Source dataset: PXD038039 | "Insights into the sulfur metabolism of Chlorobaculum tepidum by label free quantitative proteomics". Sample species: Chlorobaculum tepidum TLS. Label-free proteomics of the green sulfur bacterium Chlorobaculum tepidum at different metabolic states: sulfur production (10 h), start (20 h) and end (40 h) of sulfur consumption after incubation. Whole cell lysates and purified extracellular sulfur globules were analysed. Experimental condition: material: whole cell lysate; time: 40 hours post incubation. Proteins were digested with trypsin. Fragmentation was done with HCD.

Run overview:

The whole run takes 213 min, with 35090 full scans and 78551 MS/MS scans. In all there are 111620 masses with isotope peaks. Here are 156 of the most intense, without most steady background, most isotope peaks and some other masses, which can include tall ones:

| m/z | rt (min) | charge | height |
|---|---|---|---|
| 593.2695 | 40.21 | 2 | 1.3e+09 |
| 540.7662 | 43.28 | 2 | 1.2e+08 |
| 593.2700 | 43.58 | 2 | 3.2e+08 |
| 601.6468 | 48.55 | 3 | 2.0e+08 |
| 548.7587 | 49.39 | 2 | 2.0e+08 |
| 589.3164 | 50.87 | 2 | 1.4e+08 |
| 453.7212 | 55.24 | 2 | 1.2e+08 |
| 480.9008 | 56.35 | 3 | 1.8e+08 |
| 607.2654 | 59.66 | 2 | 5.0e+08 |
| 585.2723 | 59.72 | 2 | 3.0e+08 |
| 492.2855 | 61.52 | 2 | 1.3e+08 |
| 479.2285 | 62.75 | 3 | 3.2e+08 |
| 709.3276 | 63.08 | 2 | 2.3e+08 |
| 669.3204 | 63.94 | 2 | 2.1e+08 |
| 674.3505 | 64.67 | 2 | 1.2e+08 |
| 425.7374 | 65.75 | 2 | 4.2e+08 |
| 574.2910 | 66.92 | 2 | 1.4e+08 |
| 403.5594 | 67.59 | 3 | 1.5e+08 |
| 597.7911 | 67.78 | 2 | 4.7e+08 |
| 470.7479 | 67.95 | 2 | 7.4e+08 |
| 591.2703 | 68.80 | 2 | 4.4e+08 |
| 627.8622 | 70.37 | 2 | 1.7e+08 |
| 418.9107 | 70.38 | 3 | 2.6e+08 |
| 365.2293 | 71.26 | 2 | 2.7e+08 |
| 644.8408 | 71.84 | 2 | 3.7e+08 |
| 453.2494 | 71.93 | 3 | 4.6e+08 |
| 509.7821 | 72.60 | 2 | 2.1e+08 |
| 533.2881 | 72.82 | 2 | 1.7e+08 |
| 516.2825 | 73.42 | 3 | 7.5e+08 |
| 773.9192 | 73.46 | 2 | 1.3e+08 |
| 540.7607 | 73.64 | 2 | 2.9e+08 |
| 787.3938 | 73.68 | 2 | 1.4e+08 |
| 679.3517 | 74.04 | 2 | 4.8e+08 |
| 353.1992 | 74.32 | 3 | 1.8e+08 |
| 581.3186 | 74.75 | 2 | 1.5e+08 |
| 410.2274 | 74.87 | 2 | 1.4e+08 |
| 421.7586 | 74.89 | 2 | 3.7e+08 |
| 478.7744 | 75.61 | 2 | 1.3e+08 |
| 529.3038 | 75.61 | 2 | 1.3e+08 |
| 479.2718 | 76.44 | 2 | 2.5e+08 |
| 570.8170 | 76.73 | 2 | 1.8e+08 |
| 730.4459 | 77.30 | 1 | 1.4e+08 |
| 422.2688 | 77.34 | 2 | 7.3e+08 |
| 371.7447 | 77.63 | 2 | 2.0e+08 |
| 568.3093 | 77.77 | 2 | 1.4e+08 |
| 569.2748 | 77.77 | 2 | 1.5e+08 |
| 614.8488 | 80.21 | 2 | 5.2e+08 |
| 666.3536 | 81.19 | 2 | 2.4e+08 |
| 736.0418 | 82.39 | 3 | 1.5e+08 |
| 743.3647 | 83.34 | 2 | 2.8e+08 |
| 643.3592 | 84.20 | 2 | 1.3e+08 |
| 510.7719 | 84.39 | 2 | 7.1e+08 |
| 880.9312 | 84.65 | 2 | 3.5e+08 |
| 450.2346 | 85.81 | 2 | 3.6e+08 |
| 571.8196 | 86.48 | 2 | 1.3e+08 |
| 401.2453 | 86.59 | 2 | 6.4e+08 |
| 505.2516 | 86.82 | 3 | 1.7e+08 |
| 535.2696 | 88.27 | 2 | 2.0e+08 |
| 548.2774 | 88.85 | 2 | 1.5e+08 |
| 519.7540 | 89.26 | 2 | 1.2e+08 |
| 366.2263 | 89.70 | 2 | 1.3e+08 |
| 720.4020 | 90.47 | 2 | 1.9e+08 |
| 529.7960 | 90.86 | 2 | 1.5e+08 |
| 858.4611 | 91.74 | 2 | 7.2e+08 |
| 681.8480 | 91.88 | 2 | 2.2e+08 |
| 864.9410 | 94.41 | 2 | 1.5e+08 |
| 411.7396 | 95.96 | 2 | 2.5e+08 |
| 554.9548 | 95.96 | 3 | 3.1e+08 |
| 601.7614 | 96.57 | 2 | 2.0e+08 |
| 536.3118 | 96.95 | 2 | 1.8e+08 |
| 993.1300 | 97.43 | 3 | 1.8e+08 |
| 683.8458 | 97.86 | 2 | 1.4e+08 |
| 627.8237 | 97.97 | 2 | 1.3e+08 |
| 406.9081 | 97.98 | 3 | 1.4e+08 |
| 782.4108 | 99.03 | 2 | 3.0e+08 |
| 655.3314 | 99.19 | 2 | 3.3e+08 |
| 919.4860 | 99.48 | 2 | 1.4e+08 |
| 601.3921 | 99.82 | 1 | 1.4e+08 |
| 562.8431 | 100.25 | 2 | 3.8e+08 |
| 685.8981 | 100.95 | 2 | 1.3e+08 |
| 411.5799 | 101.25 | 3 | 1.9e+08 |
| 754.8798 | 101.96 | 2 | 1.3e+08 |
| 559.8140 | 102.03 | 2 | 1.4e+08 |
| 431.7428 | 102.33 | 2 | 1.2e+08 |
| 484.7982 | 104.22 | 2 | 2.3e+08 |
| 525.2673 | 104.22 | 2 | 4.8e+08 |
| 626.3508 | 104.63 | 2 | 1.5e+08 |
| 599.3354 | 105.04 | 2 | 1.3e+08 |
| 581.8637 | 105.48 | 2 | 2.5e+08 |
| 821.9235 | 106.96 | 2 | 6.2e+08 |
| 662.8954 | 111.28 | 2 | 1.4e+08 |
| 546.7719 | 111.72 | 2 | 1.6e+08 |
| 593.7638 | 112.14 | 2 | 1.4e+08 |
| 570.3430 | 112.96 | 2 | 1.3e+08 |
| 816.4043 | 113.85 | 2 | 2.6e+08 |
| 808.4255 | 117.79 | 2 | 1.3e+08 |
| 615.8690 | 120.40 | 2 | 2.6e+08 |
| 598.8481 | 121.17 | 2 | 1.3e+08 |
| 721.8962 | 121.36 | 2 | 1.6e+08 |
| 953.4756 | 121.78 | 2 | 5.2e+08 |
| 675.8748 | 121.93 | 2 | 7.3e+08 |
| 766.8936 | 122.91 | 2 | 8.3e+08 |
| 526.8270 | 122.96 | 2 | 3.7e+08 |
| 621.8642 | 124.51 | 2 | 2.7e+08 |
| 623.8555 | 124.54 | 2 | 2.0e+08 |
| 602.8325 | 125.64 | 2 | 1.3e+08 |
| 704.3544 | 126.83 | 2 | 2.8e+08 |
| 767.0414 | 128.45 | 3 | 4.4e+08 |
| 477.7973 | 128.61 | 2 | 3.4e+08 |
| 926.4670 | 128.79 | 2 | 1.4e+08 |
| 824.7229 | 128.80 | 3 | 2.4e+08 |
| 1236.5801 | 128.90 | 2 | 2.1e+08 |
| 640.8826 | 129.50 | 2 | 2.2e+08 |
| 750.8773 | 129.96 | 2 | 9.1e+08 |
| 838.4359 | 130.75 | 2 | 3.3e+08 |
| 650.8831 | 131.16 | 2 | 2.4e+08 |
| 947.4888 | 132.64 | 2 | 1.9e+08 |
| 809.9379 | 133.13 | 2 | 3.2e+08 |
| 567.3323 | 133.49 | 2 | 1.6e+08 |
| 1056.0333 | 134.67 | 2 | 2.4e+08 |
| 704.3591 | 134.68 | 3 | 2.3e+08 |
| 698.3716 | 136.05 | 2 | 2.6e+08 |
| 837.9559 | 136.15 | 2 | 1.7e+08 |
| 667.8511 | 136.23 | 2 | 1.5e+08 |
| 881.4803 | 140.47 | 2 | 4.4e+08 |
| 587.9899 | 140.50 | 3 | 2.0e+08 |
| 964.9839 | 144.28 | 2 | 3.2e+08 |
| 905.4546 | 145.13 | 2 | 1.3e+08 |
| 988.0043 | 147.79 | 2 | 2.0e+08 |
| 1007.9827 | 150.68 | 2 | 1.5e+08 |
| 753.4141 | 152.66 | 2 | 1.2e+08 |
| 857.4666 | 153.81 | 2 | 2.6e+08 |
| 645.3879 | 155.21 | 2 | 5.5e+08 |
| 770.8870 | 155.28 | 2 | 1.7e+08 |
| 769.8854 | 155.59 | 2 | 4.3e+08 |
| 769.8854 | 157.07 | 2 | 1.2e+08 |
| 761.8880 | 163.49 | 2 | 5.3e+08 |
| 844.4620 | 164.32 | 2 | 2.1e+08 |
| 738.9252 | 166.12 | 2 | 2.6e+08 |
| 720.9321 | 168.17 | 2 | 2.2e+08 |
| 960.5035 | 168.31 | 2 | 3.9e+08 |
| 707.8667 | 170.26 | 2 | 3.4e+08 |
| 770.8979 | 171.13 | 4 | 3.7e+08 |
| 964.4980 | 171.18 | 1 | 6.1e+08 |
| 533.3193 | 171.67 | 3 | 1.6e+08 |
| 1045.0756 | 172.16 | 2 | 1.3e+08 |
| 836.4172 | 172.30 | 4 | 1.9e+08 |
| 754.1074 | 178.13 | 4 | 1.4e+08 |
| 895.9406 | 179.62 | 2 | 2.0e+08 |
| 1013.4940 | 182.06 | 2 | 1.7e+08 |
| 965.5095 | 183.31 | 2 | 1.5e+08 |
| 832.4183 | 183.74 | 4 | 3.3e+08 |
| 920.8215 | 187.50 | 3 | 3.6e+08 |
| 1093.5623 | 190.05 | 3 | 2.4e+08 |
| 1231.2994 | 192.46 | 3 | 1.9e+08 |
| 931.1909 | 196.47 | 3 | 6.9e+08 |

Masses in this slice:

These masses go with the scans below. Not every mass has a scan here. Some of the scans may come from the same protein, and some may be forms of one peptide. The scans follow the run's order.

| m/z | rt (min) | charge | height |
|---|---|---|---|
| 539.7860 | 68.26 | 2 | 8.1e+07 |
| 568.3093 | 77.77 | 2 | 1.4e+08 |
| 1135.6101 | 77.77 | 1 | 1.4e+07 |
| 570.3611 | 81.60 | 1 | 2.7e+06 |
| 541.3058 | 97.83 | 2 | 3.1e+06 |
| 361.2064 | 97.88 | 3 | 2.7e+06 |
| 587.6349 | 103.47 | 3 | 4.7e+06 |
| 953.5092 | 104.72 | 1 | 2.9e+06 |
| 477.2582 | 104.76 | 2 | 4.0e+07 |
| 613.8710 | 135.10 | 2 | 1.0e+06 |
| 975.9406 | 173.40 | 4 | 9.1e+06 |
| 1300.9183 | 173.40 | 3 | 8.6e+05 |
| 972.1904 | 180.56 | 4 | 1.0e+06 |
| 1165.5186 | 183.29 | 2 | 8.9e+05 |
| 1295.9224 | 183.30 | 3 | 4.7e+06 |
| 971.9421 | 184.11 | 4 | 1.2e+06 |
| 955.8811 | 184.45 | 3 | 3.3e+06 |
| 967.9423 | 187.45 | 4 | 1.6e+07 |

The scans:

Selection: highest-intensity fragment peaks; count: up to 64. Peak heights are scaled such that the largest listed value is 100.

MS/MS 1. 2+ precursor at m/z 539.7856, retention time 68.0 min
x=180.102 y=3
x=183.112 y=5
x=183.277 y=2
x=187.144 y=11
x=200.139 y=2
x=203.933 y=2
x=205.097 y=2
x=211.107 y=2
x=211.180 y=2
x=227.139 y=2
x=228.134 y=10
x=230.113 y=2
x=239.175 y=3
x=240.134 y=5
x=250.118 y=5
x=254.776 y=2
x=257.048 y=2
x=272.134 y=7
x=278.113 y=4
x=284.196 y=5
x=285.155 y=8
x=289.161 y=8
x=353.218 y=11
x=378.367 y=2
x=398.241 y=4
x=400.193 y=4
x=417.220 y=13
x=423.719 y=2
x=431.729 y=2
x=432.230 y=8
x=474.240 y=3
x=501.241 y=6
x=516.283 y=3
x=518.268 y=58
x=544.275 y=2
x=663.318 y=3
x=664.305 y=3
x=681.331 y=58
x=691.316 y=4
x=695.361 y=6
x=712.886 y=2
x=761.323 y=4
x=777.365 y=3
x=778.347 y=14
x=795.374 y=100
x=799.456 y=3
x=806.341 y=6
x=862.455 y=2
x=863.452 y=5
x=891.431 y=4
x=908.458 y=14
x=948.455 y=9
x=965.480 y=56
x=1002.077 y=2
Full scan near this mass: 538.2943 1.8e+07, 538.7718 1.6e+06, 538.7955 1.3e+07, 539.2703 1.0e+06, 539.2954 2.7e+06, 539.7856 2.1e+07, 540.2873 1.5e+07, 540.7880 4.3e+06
Labelled peaks:
795.374 y6
518.268 y4
681.331 y5
965.480 y8
908.458 y7
778.347 y6-NH3
417.220 y3
228.134 int(LN)
948.455 y8-NH3
289.161 y2
285.155 int(GLN)
272.134 y2-NH3
501.241 y4-NH3
250.118 int(NY-CO)
284.196 b3
278.113 int(NY)
398.241 b4
891.431 y7-NH3
400.193 y3-NH3
474.240 y8-H2O 2+
663.318 y5-H2O
777.365 y6-H2O
664.305 y5-NH3
544.275 b5-NH3
230.113 int(TQ)
200.139 int(LN-CO)
Hits: {"LGLNYTQNR": "firm, 99%"}

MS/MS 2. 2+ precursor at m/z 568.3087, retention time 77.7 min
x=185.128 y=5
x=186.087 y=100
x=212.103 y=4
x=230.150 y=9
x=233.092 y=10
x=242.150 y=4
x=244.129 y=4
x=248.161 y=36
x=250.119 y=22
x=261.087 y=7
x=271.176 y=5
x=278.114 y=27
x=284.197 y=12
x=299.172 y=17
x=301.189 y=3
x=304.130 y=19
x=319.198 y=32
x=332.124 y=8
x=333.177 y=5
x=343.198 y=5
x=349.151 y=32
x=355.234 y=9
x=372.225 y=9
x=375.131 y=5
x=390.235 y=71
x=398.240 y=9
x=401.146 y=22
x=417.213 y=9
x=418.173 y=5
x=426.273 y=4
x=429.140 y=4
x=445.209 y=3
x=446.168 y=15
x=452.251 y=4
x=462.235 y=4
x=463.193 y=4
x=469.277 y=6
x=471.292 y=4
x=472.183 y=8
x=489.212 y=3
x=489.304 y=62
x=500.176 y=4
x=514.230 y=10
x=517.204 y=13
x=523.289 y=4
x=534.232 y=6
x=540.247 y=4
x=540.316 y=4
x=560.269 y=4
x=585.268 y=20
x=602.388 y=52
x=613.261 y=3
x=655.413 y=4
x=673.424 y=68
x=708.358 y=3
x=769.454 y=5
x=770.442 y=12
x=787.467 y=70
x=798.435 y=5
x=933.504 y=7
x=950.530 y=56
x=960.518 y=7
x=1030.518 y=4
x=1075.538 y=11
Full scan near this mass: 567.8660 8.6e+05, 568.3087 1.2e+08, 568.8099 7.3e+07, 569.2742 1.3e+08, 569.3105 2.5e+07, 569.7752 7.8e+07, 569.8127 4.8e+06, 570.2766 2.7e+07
Labelled peaks:
186.087 b2
390.235 y4
787.467 y8
673.424 y7
489.304 y5
950.530 y9
602.388 y6
248.161 y2
319.198 y3
349.151 b3
278.114 int(NY)
250.119 int(NY-CO)
299.172 int(NAL)
446.168 b4-NH3
517.204 b5-NH3
284.197 int(ALV)
770.442 y8-NH3
398.240 int(NALV)
230.150 y2-H2O
355.234 int(ALVA)
372.225 y4-H2O
332.124 b3-NH3
933.504 y9-NH3
534.232 b5
185.128 int(AL)
769.454 y8-H2O
343.198 int(VAAT)
244.129 int(AAT)
242.150 int(VAA)
462.235 int(YNAL)
463.193 b4
471.292 y5-H2O
655.413 y7-H2O
301.189 y3-H2O
Hits: {"ANYNALVAATK": "firm, 99%"}

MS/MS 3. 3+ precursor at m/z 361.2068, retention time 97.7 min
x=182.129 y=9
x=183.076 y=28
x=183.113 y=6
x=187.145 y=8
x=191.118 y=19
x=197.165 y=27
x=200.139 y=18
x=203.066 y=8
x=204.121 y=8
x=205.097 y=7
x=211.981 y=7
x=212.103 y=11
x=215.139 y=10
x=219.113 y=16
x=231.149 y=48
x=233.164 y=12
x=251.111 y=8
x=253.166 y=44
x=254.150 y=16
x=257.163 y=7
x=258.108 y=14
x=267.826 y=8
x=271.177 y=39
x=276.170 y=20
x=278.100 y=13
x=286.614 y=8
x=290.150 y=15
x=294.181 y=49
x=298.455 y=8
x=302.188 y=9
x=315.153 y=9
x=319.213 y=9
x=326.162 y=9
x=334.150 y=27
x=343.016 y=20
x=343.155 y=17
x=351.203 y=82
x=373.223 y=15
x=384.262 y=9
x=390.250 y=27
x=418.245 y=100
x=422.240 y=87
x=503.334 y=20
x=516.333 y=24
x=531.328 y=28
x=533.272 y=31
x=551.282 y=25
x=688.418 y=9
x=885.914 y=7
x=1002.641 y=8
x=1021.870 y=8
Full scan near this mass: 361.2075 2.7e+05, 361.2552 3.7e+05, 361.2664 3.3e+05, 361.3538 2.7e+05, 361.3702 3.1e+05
Labelled peaks:
418.245 b4
422.240 y4
351.203 y3
294.181 y2
253.166 b3-H2O
271.177 b3
533.272 y5-H2O
531.328 b5
390.250 a4
551.282 y5
503.334 a5
276.170 y2-H2O
191.118 int(AF-CO)
200.139 b2
219.113 int(AF)
254.150 b3-NH3
290.150 int(AAF)
258.108 int(EAG)
182.129 b2-H2O
257.163 b5-H2O 2+
205.097 int(GF)
183.113 b2-NH3
Hits: {"KAAFLEAGFK": "firm, 99%"}

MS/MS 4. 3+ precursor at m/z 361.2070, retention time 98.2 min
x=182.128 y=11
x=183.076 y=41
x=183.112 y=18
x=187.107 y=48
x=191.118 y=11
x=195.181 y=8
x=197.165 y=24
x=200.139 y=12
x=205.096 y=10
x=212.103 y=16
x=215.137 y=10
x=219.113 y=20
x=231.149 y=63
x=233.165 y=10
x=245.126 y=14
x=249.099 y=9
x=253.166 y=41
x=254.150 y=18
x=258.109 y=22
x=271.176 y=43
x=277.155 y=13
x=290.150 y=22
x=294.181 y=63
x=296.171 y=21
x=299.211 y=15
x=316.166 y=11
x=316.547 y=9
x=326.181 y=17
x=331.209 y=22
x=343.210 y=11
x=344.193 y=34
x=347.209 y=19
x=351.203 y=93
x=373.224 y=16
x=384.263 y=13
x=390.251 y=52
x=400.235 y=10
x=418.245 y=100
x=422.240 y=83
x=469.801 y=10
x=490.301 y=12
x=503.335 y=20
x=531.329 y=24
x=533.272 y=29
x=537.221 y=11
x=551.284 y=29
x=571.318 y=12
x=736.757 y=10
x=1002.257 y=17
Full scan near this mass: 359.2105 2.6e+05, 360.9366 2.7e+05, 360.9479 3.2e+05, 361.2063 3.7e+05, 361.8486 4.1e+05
Same precursor as scan 3. Shared peaks include scan 3's b2, b3, b4, b5, y2, y3, y4 and y5.
Labelled peaks:
418.245 b4
351.203 y3
422.240 y4
294.181 y2
390.251 a4
271.176 b3
253.166 b3-H2O
551.284 y5
533.272 y5-H2O
531.329 b5
290.150 int(AAF)
258.109 int(EAG)
219.113 int(AF)
503.335 a5
254.150 b3-NH3
183.112 b2-NH3
277.155 y2-NH3
200.139 b2
182.128 b2-H2O
191.118 int(AF-CO)
400.235 b4-H2O
205.096 int(GF)
Hits: {"KAAFLEAGFK": "firm, 99%"}

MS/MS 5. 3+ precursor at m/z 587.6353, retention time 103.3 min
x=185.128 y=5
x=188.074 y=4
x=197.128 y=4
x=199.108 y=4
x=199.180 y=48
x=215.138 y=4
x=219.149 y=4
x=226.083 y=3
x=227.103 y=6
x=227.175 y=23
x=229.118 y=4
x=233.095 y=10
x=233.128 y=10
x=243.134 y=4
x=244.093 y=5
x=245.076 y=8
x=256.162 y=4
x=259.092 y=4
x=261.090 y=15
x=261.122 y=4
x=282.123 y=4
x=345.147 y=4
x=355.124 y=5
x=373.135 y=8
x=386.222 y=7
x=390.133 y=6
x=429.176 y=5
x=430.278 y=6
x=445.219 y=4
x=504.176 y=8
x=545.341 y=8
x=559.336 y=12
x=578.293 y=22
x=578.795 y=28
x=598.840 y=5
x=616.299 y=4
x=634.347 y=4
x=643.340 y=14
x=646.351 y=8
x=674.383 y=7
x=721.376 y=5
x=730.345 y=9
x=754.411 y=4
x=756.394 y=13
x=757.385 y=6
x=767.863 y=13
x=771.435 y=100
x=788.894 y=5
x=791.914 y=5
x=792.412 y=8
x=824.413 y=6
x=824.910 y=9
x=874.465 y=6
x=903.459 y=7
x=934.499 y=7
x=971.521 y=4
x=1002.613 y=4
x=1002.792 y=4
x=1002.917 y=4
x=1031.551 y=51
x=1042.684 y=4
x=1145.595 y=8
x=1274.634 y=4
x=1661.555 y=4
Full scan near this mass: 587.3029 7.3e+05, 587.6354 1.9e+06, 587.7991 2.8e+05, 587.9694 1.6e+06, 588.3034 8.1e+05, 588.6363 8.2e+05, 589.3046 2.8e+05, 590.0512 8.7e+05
Labelled peaks:
771.435 y6
1031.551 y8
199.180 a2
227.175 b2
261.090 int(ME)
767.863 y12 2+
233.095 int(ME-CO)
233.128 int(PY-CO)
730.345 b6
824.910 y13 2+ M+1
545.341 y4
1145.595 y9
504.176 int(MEEN)
373.135 int(EEN)
386.222 y6 2+
934.499 y7
674.383 y5
390.133 int(MEE)
824.413 y13 2+
227.103 int(PE)
244.093 int(EN)
355.124 int(EEN-H2O)
616.299 b5
754.411 y6-NH3
1274.634 y10
199.108 int(PE-CO)
259.092 int(EE)
215.138 int(EL-CO)
261.122 int(PY)
243.134 int(EL)
226.083 int(EN-H2O)
Hits: {"ILMEENPYPELERK": "firm, 99%"}

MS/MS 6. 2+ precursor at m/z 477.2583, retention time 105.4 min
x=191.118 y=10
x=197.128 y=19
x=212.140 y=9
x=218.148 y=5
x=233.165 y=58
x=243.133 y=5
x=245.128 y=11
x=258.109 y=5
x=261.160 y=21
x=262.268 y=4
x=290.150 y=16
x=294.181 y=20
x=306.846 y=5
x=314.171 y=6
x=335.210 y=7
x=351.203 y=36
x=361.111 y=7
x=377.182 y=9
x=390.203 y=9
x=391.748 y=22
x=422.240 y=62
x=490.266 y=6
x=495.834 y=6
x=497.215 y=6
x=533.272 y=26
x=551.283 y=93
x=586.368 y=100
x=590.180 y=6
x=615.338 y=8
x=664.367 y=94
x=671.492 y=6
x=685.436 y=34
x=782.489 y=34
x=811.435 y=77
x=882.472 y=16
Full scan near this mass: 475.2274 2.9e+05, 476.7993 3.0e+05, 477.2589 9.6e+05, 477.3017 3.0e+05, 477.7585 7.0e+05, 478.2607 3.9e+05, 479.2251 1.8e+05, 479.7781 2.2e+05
Against scan 3, the neutral mass is about 128.10 Da lighter. Shared peaks include that scan's y2, y3, y4 and y5. Shifted by that mass: that scan's b4 to 290.150 (b3 here).
Labelled peaks:
664.367 y6
551.283 y5
811.435 y7
422.240 y4
233.165 int(FL-CO)
351.203 y3
533.272 y5-H2O
261.160 int(FL)
294.181 y2
882.472 y8
290.150 b3
390.203 int(FLE)
314.171 int(LEA)
243.133 int(LE)
258.109 int(EAG)
Hits: {"AAFLEAGFK": "firm, 99%"}

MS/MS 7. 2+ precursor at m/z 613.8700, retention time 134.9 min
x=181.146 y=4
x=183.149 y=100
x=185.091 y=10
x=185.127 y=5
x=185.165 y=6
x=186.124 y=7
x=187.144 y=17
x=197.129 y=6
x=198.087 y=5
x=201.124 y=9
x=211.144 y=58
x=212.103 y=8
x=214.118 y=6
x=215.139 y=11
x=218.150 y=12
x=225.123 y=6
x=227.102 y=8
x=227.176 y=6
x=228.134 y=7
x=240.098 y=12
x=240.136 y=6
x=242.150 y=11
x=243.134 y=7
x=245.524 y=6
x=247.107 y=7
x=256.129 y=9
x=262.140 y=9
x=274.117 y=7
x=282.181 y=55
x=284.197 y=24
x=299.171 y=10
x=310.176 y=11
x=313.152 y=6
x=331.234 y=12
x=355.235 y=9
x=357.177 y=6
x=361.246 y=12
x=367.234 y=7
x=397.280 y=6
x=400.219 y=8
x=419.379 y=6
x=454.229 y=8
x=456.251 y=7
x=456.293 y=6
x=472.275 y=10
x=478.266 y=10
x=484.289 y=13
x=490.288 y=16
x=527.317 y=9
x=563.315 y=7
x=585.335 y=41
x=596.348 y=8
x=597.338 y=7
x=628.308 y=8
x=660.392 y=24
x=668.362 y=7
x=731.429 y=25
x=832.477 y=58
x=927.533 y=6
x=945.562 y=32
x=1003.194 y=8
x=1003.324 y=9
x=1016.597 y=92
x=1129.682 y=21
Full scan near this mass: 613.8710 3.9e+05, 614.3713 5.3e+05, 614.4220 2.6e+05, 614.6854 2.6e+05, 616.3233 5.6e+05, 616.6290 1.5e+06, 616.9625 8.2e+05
Labelled peaks:
183.149 a2
1016.597 y10
211.144 b2
832.477 y8
282.181 b3
945.562 y9
731.429 y7
660.392 y6
1129.682 y11
187.144 int(LT-CO)
490.288 y4
361.246 y3
215.139 int(LT)
242.150 int(AGL)
472.275 y4-H2O
243.134 int(LE)
197.129 int(LT-H2O)
225.123 int(LE-H2O)
185.127 int(LA)
Hits: {"PLALTAGLETLK": "firm, 99%"}

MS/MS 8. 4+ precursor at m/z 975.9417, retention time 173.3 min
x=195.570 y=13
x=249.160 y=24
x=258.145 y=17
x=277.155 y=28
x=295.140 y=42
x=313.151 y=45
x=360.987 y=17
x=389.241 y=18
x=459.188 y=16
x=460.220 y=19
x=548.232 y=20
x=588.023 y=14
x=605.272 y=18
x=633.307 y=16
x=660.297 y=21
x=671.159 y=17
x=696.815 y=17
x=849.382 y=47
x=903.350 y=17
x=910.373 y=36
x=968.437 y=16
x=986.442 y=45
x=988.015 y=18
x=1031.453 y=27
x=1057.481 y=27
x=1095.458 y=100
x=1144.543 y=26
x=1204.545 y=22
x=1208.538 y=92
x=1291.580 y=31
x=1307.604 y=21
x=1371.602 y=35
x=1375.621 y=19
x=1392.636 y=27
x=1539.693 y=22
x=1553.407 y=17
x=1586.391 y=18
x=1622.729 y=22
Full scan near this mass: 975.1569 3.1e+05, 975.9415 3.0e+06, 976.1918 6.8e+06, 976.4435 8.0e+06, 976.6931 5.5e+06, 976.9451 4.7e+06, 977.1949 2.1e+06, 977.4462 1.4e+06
Labelled peaks:
1095.458 b9
1208.538 b10
849.382 y7
313.151 int(PSQ)
986.442 y8
295.140 int(PSQ-H2O)
910.373 b7
1371.602 b11
1291.580 y11
277.155 int(IY)
1057.481 y9
1392.636 y12
1031.453 b9-CH4SO
1144.543 b10-CH4SO
249.160 int(IY-CO)
1622.729 y14-CH4SO
1539.693 y13
1204.545 y10
1307.604 b11-CH4SO
660.297 int(PSQFEA)
548.232 b9 2+
460.220 int(PSQF)
389.241 y3
258.145 y2-H2O
696.815 y12 2+
968.437 y8-H2O
633.307 y5
Hits: {"YFHSM[+15.9949]LDQGIYLAPSQFEAM[+15.9949]FTSFAHTDEDLEK": "good, 90%"}

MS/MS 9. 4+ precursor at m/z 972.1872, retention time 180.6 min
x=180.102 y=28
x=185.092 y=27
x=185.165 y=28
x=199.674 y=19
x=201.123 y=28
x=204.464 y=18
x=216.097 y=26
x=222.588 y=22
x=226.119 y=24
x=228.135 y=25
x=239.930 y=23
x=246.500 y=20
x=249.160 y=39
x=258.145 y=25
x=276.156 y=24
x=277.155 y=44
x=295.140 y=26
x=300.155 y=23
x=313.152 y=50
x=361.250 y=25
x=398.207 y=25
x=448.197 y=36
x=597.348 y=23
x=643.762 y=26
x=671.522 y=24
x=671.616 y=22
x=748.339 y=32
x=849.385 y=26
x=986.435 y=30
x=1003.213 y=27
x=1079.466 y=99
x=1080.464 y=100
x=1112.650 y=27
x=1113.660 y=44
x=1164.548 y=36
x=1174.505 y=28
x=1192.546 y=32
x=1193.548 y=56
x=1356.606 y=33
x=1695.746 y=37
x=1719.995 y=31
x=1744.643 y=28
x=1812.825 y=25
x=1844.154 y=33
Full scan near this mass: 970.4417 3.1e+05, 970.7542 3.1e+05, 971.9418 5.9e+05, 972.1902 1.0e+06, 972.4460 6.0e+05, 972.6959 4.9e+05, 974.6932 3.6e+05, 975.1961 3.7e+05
Labelled peaks:
1080.464 b9
1193.548 b10
313.152 int(PSQ)
448.197 b3
1356.606 b11
1192.546 y31 3+
748.339 y6
986.435 y8
295.140 int(PSQ-H2O)
849.385 y7
258.145 y2-H2O
276.156 y2
300.155 int(Q[+0.9840]GI)
Hits: {"YFHSMLDQ[+0.9840]GIYLAPSQFEAM[+15.9949]FTSFAHTDEDLEK": "tentative, 45%", "YFHSMLDQGIYLAPSQ[+0.9840]FEAM[+15.9949]FTSFAHTDEDLEK": "speculative, 20%", "YFHSMLDQGIYLAPSQFEAM[+15.9949]FTSFAHTDEDLEK isolated at M+1": "speculative, 10%", "another sequence or form": "speculative, 25%"}

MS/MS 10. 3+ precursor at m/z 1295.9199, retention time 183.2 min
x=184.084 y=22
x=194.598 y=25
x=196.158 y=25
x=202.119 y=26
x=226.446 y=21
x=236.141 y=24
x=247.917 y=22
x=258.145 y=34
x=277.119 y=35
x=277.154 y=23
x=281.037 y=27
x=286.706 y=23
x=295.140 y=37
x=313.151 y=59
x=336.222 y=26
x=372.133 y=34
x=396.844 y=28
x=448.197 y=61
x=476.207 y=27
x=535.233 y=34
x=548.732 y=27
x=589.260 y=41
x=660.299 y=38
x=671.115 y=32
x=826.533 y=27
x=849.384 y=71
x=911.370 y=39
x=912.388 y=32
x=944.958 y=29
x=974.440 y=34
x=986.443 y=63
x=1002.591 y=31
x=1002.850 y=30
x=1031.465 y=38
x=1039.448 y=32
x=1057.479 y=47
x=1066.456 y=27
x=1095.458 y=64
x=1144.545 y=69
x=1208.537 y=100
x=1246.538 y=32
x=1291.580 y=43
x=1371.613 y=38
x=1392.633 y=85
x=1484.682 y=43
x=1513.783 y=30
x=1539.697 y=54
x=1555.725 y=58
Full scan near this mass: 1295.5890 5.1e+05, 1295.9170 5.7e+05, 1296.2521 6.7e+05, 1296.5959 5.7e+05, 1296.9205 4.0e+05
Labelled peaks:
1208.537 b10
1392.633 y12
849.384 y7
1144.545 b10-CH4SO
1095.458 b9
986.443 y8
448.197 b3
313.151 int(PSQ)
1555.725 b13
1539.697 y13
1057.479 y9
1291.580 y11
1484.682 b12
589.260 int(PSQFE)
1031.465 b9-CH4SO
1371.613 b11
660.299 int(PSQFEA)
295.140 int(PSQ-H2O)
277.119 int(FE)
974.440 b8-CH4SO
258.145 y2-H2O
372.133 int(HSM[+15.9949])
535.233 b4
277.154 int(IY)
Hits: {"YFHSM[+15.9949]LDQGIYLAPSQFEAMFTSFAHTDEDLEK isolated at M+1": "good, 90%"}

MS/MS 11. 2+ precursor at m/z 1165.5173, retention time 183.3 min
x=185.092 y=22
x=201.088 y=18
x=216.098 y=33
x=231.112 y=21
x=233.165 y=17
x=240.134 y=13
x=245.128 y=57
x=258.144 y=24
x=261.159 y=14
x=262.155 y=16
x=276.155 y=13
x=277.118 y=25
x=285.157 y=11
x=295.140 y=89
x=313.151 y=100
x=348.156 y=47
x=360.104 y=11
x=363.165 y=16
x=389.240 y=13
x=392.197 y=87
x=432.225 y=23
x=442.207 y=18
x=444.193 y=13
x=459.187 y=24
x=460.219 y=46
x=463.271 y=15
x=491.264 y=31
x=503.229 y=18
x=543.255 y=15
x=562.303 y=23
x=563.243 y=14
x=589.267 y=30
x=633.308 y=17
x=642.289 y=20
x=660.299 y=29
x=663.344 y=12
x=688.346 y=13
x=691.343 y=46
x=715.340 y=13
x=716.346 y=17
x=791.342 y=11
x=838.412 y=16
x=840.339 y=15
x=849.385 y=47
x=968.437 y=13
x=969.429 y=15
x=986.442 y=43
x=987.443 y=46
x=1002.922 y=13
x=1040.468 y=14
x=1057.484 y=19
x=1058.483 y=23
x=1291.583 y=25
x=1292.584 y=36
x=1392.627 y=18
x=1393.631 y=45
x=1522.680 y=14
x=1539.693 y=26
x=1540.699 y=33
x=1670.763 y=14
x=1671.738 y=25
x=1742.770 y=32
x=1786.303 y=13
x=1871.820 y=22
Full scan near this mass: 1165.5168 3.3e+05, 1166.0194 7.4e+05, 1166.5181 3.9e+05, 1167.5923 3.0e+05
Compared with scan 8, this peptide measures about 1570.72 Da lighter. Recurring here: that scan's y3, y5, y7, y8, y9, y11, y12 and y13.
Labelled peaks:
313.151 b3
295.140 b3-H2O
348.156 int(FEA)
849.385 y7
987.443 y8 M+1
460.219 b4
986.442 y8
1292.584 y11 M+1
1540.699 y13 M+1
216.098 int(SQ)
589.267 b5
660.299 b6
1539.693 y13
1291.583 y11
277.118 int(FE)
258.144 y2-H2O
1058.483 y9 M+1
432.225 a4
185.092 b2
642.289 b6-H2O
1057.484 y9
1392.627 y12
442.207 b4-H2O
201.088 int(EA)
633.308 y5
363.165 int(SQF)
1522.680 y13-NH3
389.240 y3
276.155 y2
968.437 y8-H2O
285.157 a3
791.342 b7
360.104 int(DED)
Hits: {"PSQFEAMFTSFAHTDEDLEK": "firm, 98%"}

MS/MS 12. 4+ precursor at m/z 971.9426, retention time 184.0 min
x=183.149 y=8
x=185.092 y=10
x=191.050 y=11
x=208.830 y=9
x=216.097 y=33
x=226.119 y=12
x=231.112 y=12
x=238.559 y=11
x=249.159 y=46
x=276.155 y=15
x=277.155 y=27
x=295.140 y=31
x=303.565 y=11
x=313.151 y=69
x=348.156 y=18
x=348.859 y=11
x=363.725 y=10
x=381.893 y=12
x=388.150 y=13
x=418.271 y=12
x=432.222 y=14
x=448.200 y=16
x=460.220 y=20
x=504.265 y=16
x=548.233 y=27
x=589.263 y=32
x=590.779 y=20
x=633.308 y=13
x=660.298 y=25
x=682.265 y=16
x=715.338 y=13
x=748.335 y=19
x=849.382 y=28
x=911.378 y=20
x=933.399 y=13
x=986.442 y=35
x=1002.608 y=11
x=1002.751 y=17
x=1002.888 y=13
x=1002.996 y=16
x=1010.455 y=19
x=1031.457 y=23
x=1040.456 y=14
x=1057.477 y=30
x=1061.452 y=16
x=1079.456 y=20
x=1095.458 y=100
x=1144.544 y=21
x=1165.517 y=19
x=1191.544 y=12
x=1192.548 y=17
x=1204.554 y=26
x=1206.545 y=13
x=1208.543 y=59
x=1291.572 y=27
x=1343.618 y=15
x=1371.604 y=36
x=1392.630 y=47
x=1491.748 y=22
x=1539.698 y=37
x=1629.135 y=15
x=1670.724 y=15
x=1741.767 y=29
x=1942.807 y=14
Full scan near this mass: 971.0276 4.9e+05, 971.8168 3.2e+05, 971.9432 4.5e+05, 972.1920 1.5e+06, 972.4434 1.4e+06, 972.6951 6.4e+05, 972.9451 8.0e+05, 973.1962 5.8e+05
Relative to scan 8, this peptide measures about 16.00 Da lighter. The peaks in common include scan 8's y5, y7, y8, y9, y10, y11, y12 and y13.
Labelled peaks:
1095.458 b9
313.151 int(PSQ)
1208.543 b10
1392.630 y12
249.159 int(IY-CO)
1539.698 y13
1371.604 b11
986.442 y8
216.097 int(SQ)
589.263 int(PSQFE)
295.140 int(PSQ-H2O)
1057.477 y9
1741.767 y15
849.382 y7
277.155 int(IY)
548.233 b9 2+
1291.572 y11
1204.554 y10
660.298 int(PSQFEA)
1031.457 b9-CH4SO
1144.544 b10-CH4SO
460.220 int(PSQF)
1165.517 y20 2+
748.335 y6
348.156 int(SM[+15.9949]L)
682.265 b5
448.200 b3
504.265 y4
276.155 y2
1670.724 y14
1040.456 y9-NH3
633.308 y5
185.092 int(PS)
Hits: {"YFHSM[+15.9949]LDQGIYLAPSQFEAMFTSFAHTDEDLEK": "firm, 99%"}

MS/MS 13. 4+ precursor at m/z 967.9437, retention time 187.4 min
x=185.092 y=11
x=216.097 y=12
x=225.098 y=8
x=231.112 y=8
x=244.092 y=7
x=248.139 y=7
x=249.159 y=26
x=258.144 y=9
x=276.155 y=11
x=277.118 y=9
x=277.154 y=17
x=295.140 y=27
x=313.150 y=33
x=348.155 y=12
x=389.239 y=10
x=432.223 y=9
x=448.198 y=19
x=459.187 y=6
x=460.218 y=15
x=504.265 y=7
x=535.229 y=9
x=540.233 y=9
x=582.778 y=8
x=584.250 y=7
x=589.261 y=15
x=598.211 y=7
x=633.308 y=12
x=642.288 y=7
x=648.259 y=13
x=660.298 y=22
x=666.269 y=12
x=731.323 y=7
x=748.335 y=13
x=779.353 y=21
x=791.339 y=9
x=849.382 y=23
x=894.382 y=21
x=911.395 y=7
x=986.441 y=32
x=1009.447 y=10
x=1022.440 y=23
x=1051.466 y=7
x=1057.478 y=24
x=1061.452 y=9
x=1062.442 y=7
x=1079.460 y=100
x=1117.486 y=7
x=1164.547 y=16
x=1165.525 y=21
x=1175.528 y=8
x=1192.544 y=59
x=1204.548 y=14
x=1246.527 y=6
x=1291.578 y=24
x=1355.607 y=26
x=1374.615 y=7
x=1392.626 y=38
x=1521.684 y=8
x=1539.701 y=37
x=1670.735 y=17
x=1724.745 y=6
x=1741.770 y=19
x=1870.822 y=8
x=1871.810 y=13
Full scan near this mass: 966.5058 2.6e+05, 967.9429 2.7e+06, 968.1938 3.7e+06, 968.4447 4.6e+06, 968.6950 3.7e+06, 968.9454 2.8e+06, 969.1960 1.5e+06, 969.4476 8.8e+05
Relative to scan 12, the neutral mass is about 16.00 Da lighter. Recurring here: that scan's y7, y8, y9, y10, y11, y12, y14 and y15. Moved by the same mass, divided by the ion's charge: scan 12's b5 to 666.269, b9 to 1079.460, b9 2+ to 540.233, b10 to 1192.544, b11 to 1355.607.
Labelled peaks:
1079.460 b9
1192.544 b10
1392.626 y12
313.150 int(PSQ)
986.441 y8
295.140 int(PSQ-H2O)
1355.607 b11
249.159 int(IY-CO)
1057.478 y9
1291.578 y11
849.382 y7
1022.440 b8
660.298 int(PSQFEA)
1165.525 b20 2+
894.382 b7
779.353 b6
448.198 b3
1741.770 y15
277.154 int(IY)
1670.735 y14
1164.547 a10
460.218 int(PSQF)
589.261 int(PSQFE)
1204.548 y10
748.335 y6
648.259 b5-H2O
1871.810 y16 M+1
666.269 b5
633.308 y5
216.097 int(SQ)
348.155 int(FEA)
276.155 y2
185.092 int(PS)
389.239 y3
1009.447 y17 2+
258.144 y2-H2O
1061.452 b9-H2O
540.233 b9 2+
535.229 b4
277.118 int(FE)
1870.822 y16
225.098 int(HS)
1521.684 y13-H2O
1175.528 b10-NH3
504.265 y4
1374.615 y12-H2O
244.092 int(DQ)
1062.442 b9-NH3
1051.466 a9
1724.745 y15-NH3
Hits: {"YFHSMLDQGIYLAPSQFEAMFTSFAHTDEDLEK": "firm, 99%"}

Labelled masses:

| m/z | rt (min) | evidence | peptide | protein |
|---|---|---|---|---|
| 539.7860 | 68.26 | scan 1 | LGLNYTQNR | hemL |
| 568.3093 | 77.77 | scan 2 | ANYNALVAATK | hemL |
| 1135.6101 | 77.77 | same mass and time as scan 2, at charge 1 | ANYNALVAATK | hemL |
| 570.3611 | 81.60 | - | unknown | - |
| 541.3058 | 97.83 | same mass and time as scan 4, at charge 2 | KAAFLEAGFK | hemL |
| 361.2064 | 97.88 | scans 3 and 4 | KAAFLEAGFK | hemL |
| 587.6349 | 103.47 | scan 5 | ILMEENPYPELERK | hemL |
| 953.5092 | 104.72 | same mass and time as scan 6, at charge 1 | AAFLEAGFK | hemL |
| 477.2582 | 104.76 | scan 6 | AAFLEAGFK | hemL |
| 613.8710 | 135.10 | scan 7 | PLALTAGLETLK | hemL |
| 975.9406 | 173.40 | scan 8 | YFHSM[+15.9949]LDQGIYLAPSQFEAM[+15.9949]FTSFAHTDEDLEK | hemL |
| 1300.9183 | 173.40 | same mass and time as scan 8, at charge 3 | YFHSM[+15.9949]LDQGIYLAPSQFEAM[+15.9949]FTSFAHTDEDLEK | hemL |
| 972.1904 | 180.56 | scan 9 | YFHSMLDQ[+0.9840]GIYLAPSQFEAM[+15.9949]FTSFAHTDEDLEK (only a guess) | hemL, if the peptide is right |
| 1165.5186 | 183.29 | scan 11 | PSQFEAMFTSFAHTDEDLEK | hemL |
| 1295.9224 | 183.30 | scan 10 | YFHSM[+15.9949]LDQGIYLAPSQFEAMFTSFAHTDEDLEK isolated at M+1 | hemL |
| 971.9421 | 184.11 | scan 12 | YFHSM[+15.9949]LDQGIYLAPSQFEAMFTSFAHTDEDLEK | hemL |
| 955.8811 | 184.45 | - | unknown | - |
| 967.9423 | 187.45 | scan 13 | YFHSMLDQGIYLAPSQFEAMFTSFAHTDEDLEK | hemL |

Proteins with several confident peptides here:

- Scans 1, 2, 3, 4, 5, 6, 7, 8, 10, 11, 12 and 13: 8 peptides of Glutamate-1-semialdehyde 2,1-aminomutase (hemL, Q8KAQ7). These scans cover residues 306-340, 346-354, 385-417 and 421-431 of its 431 residues. Scan 9 may belong here too.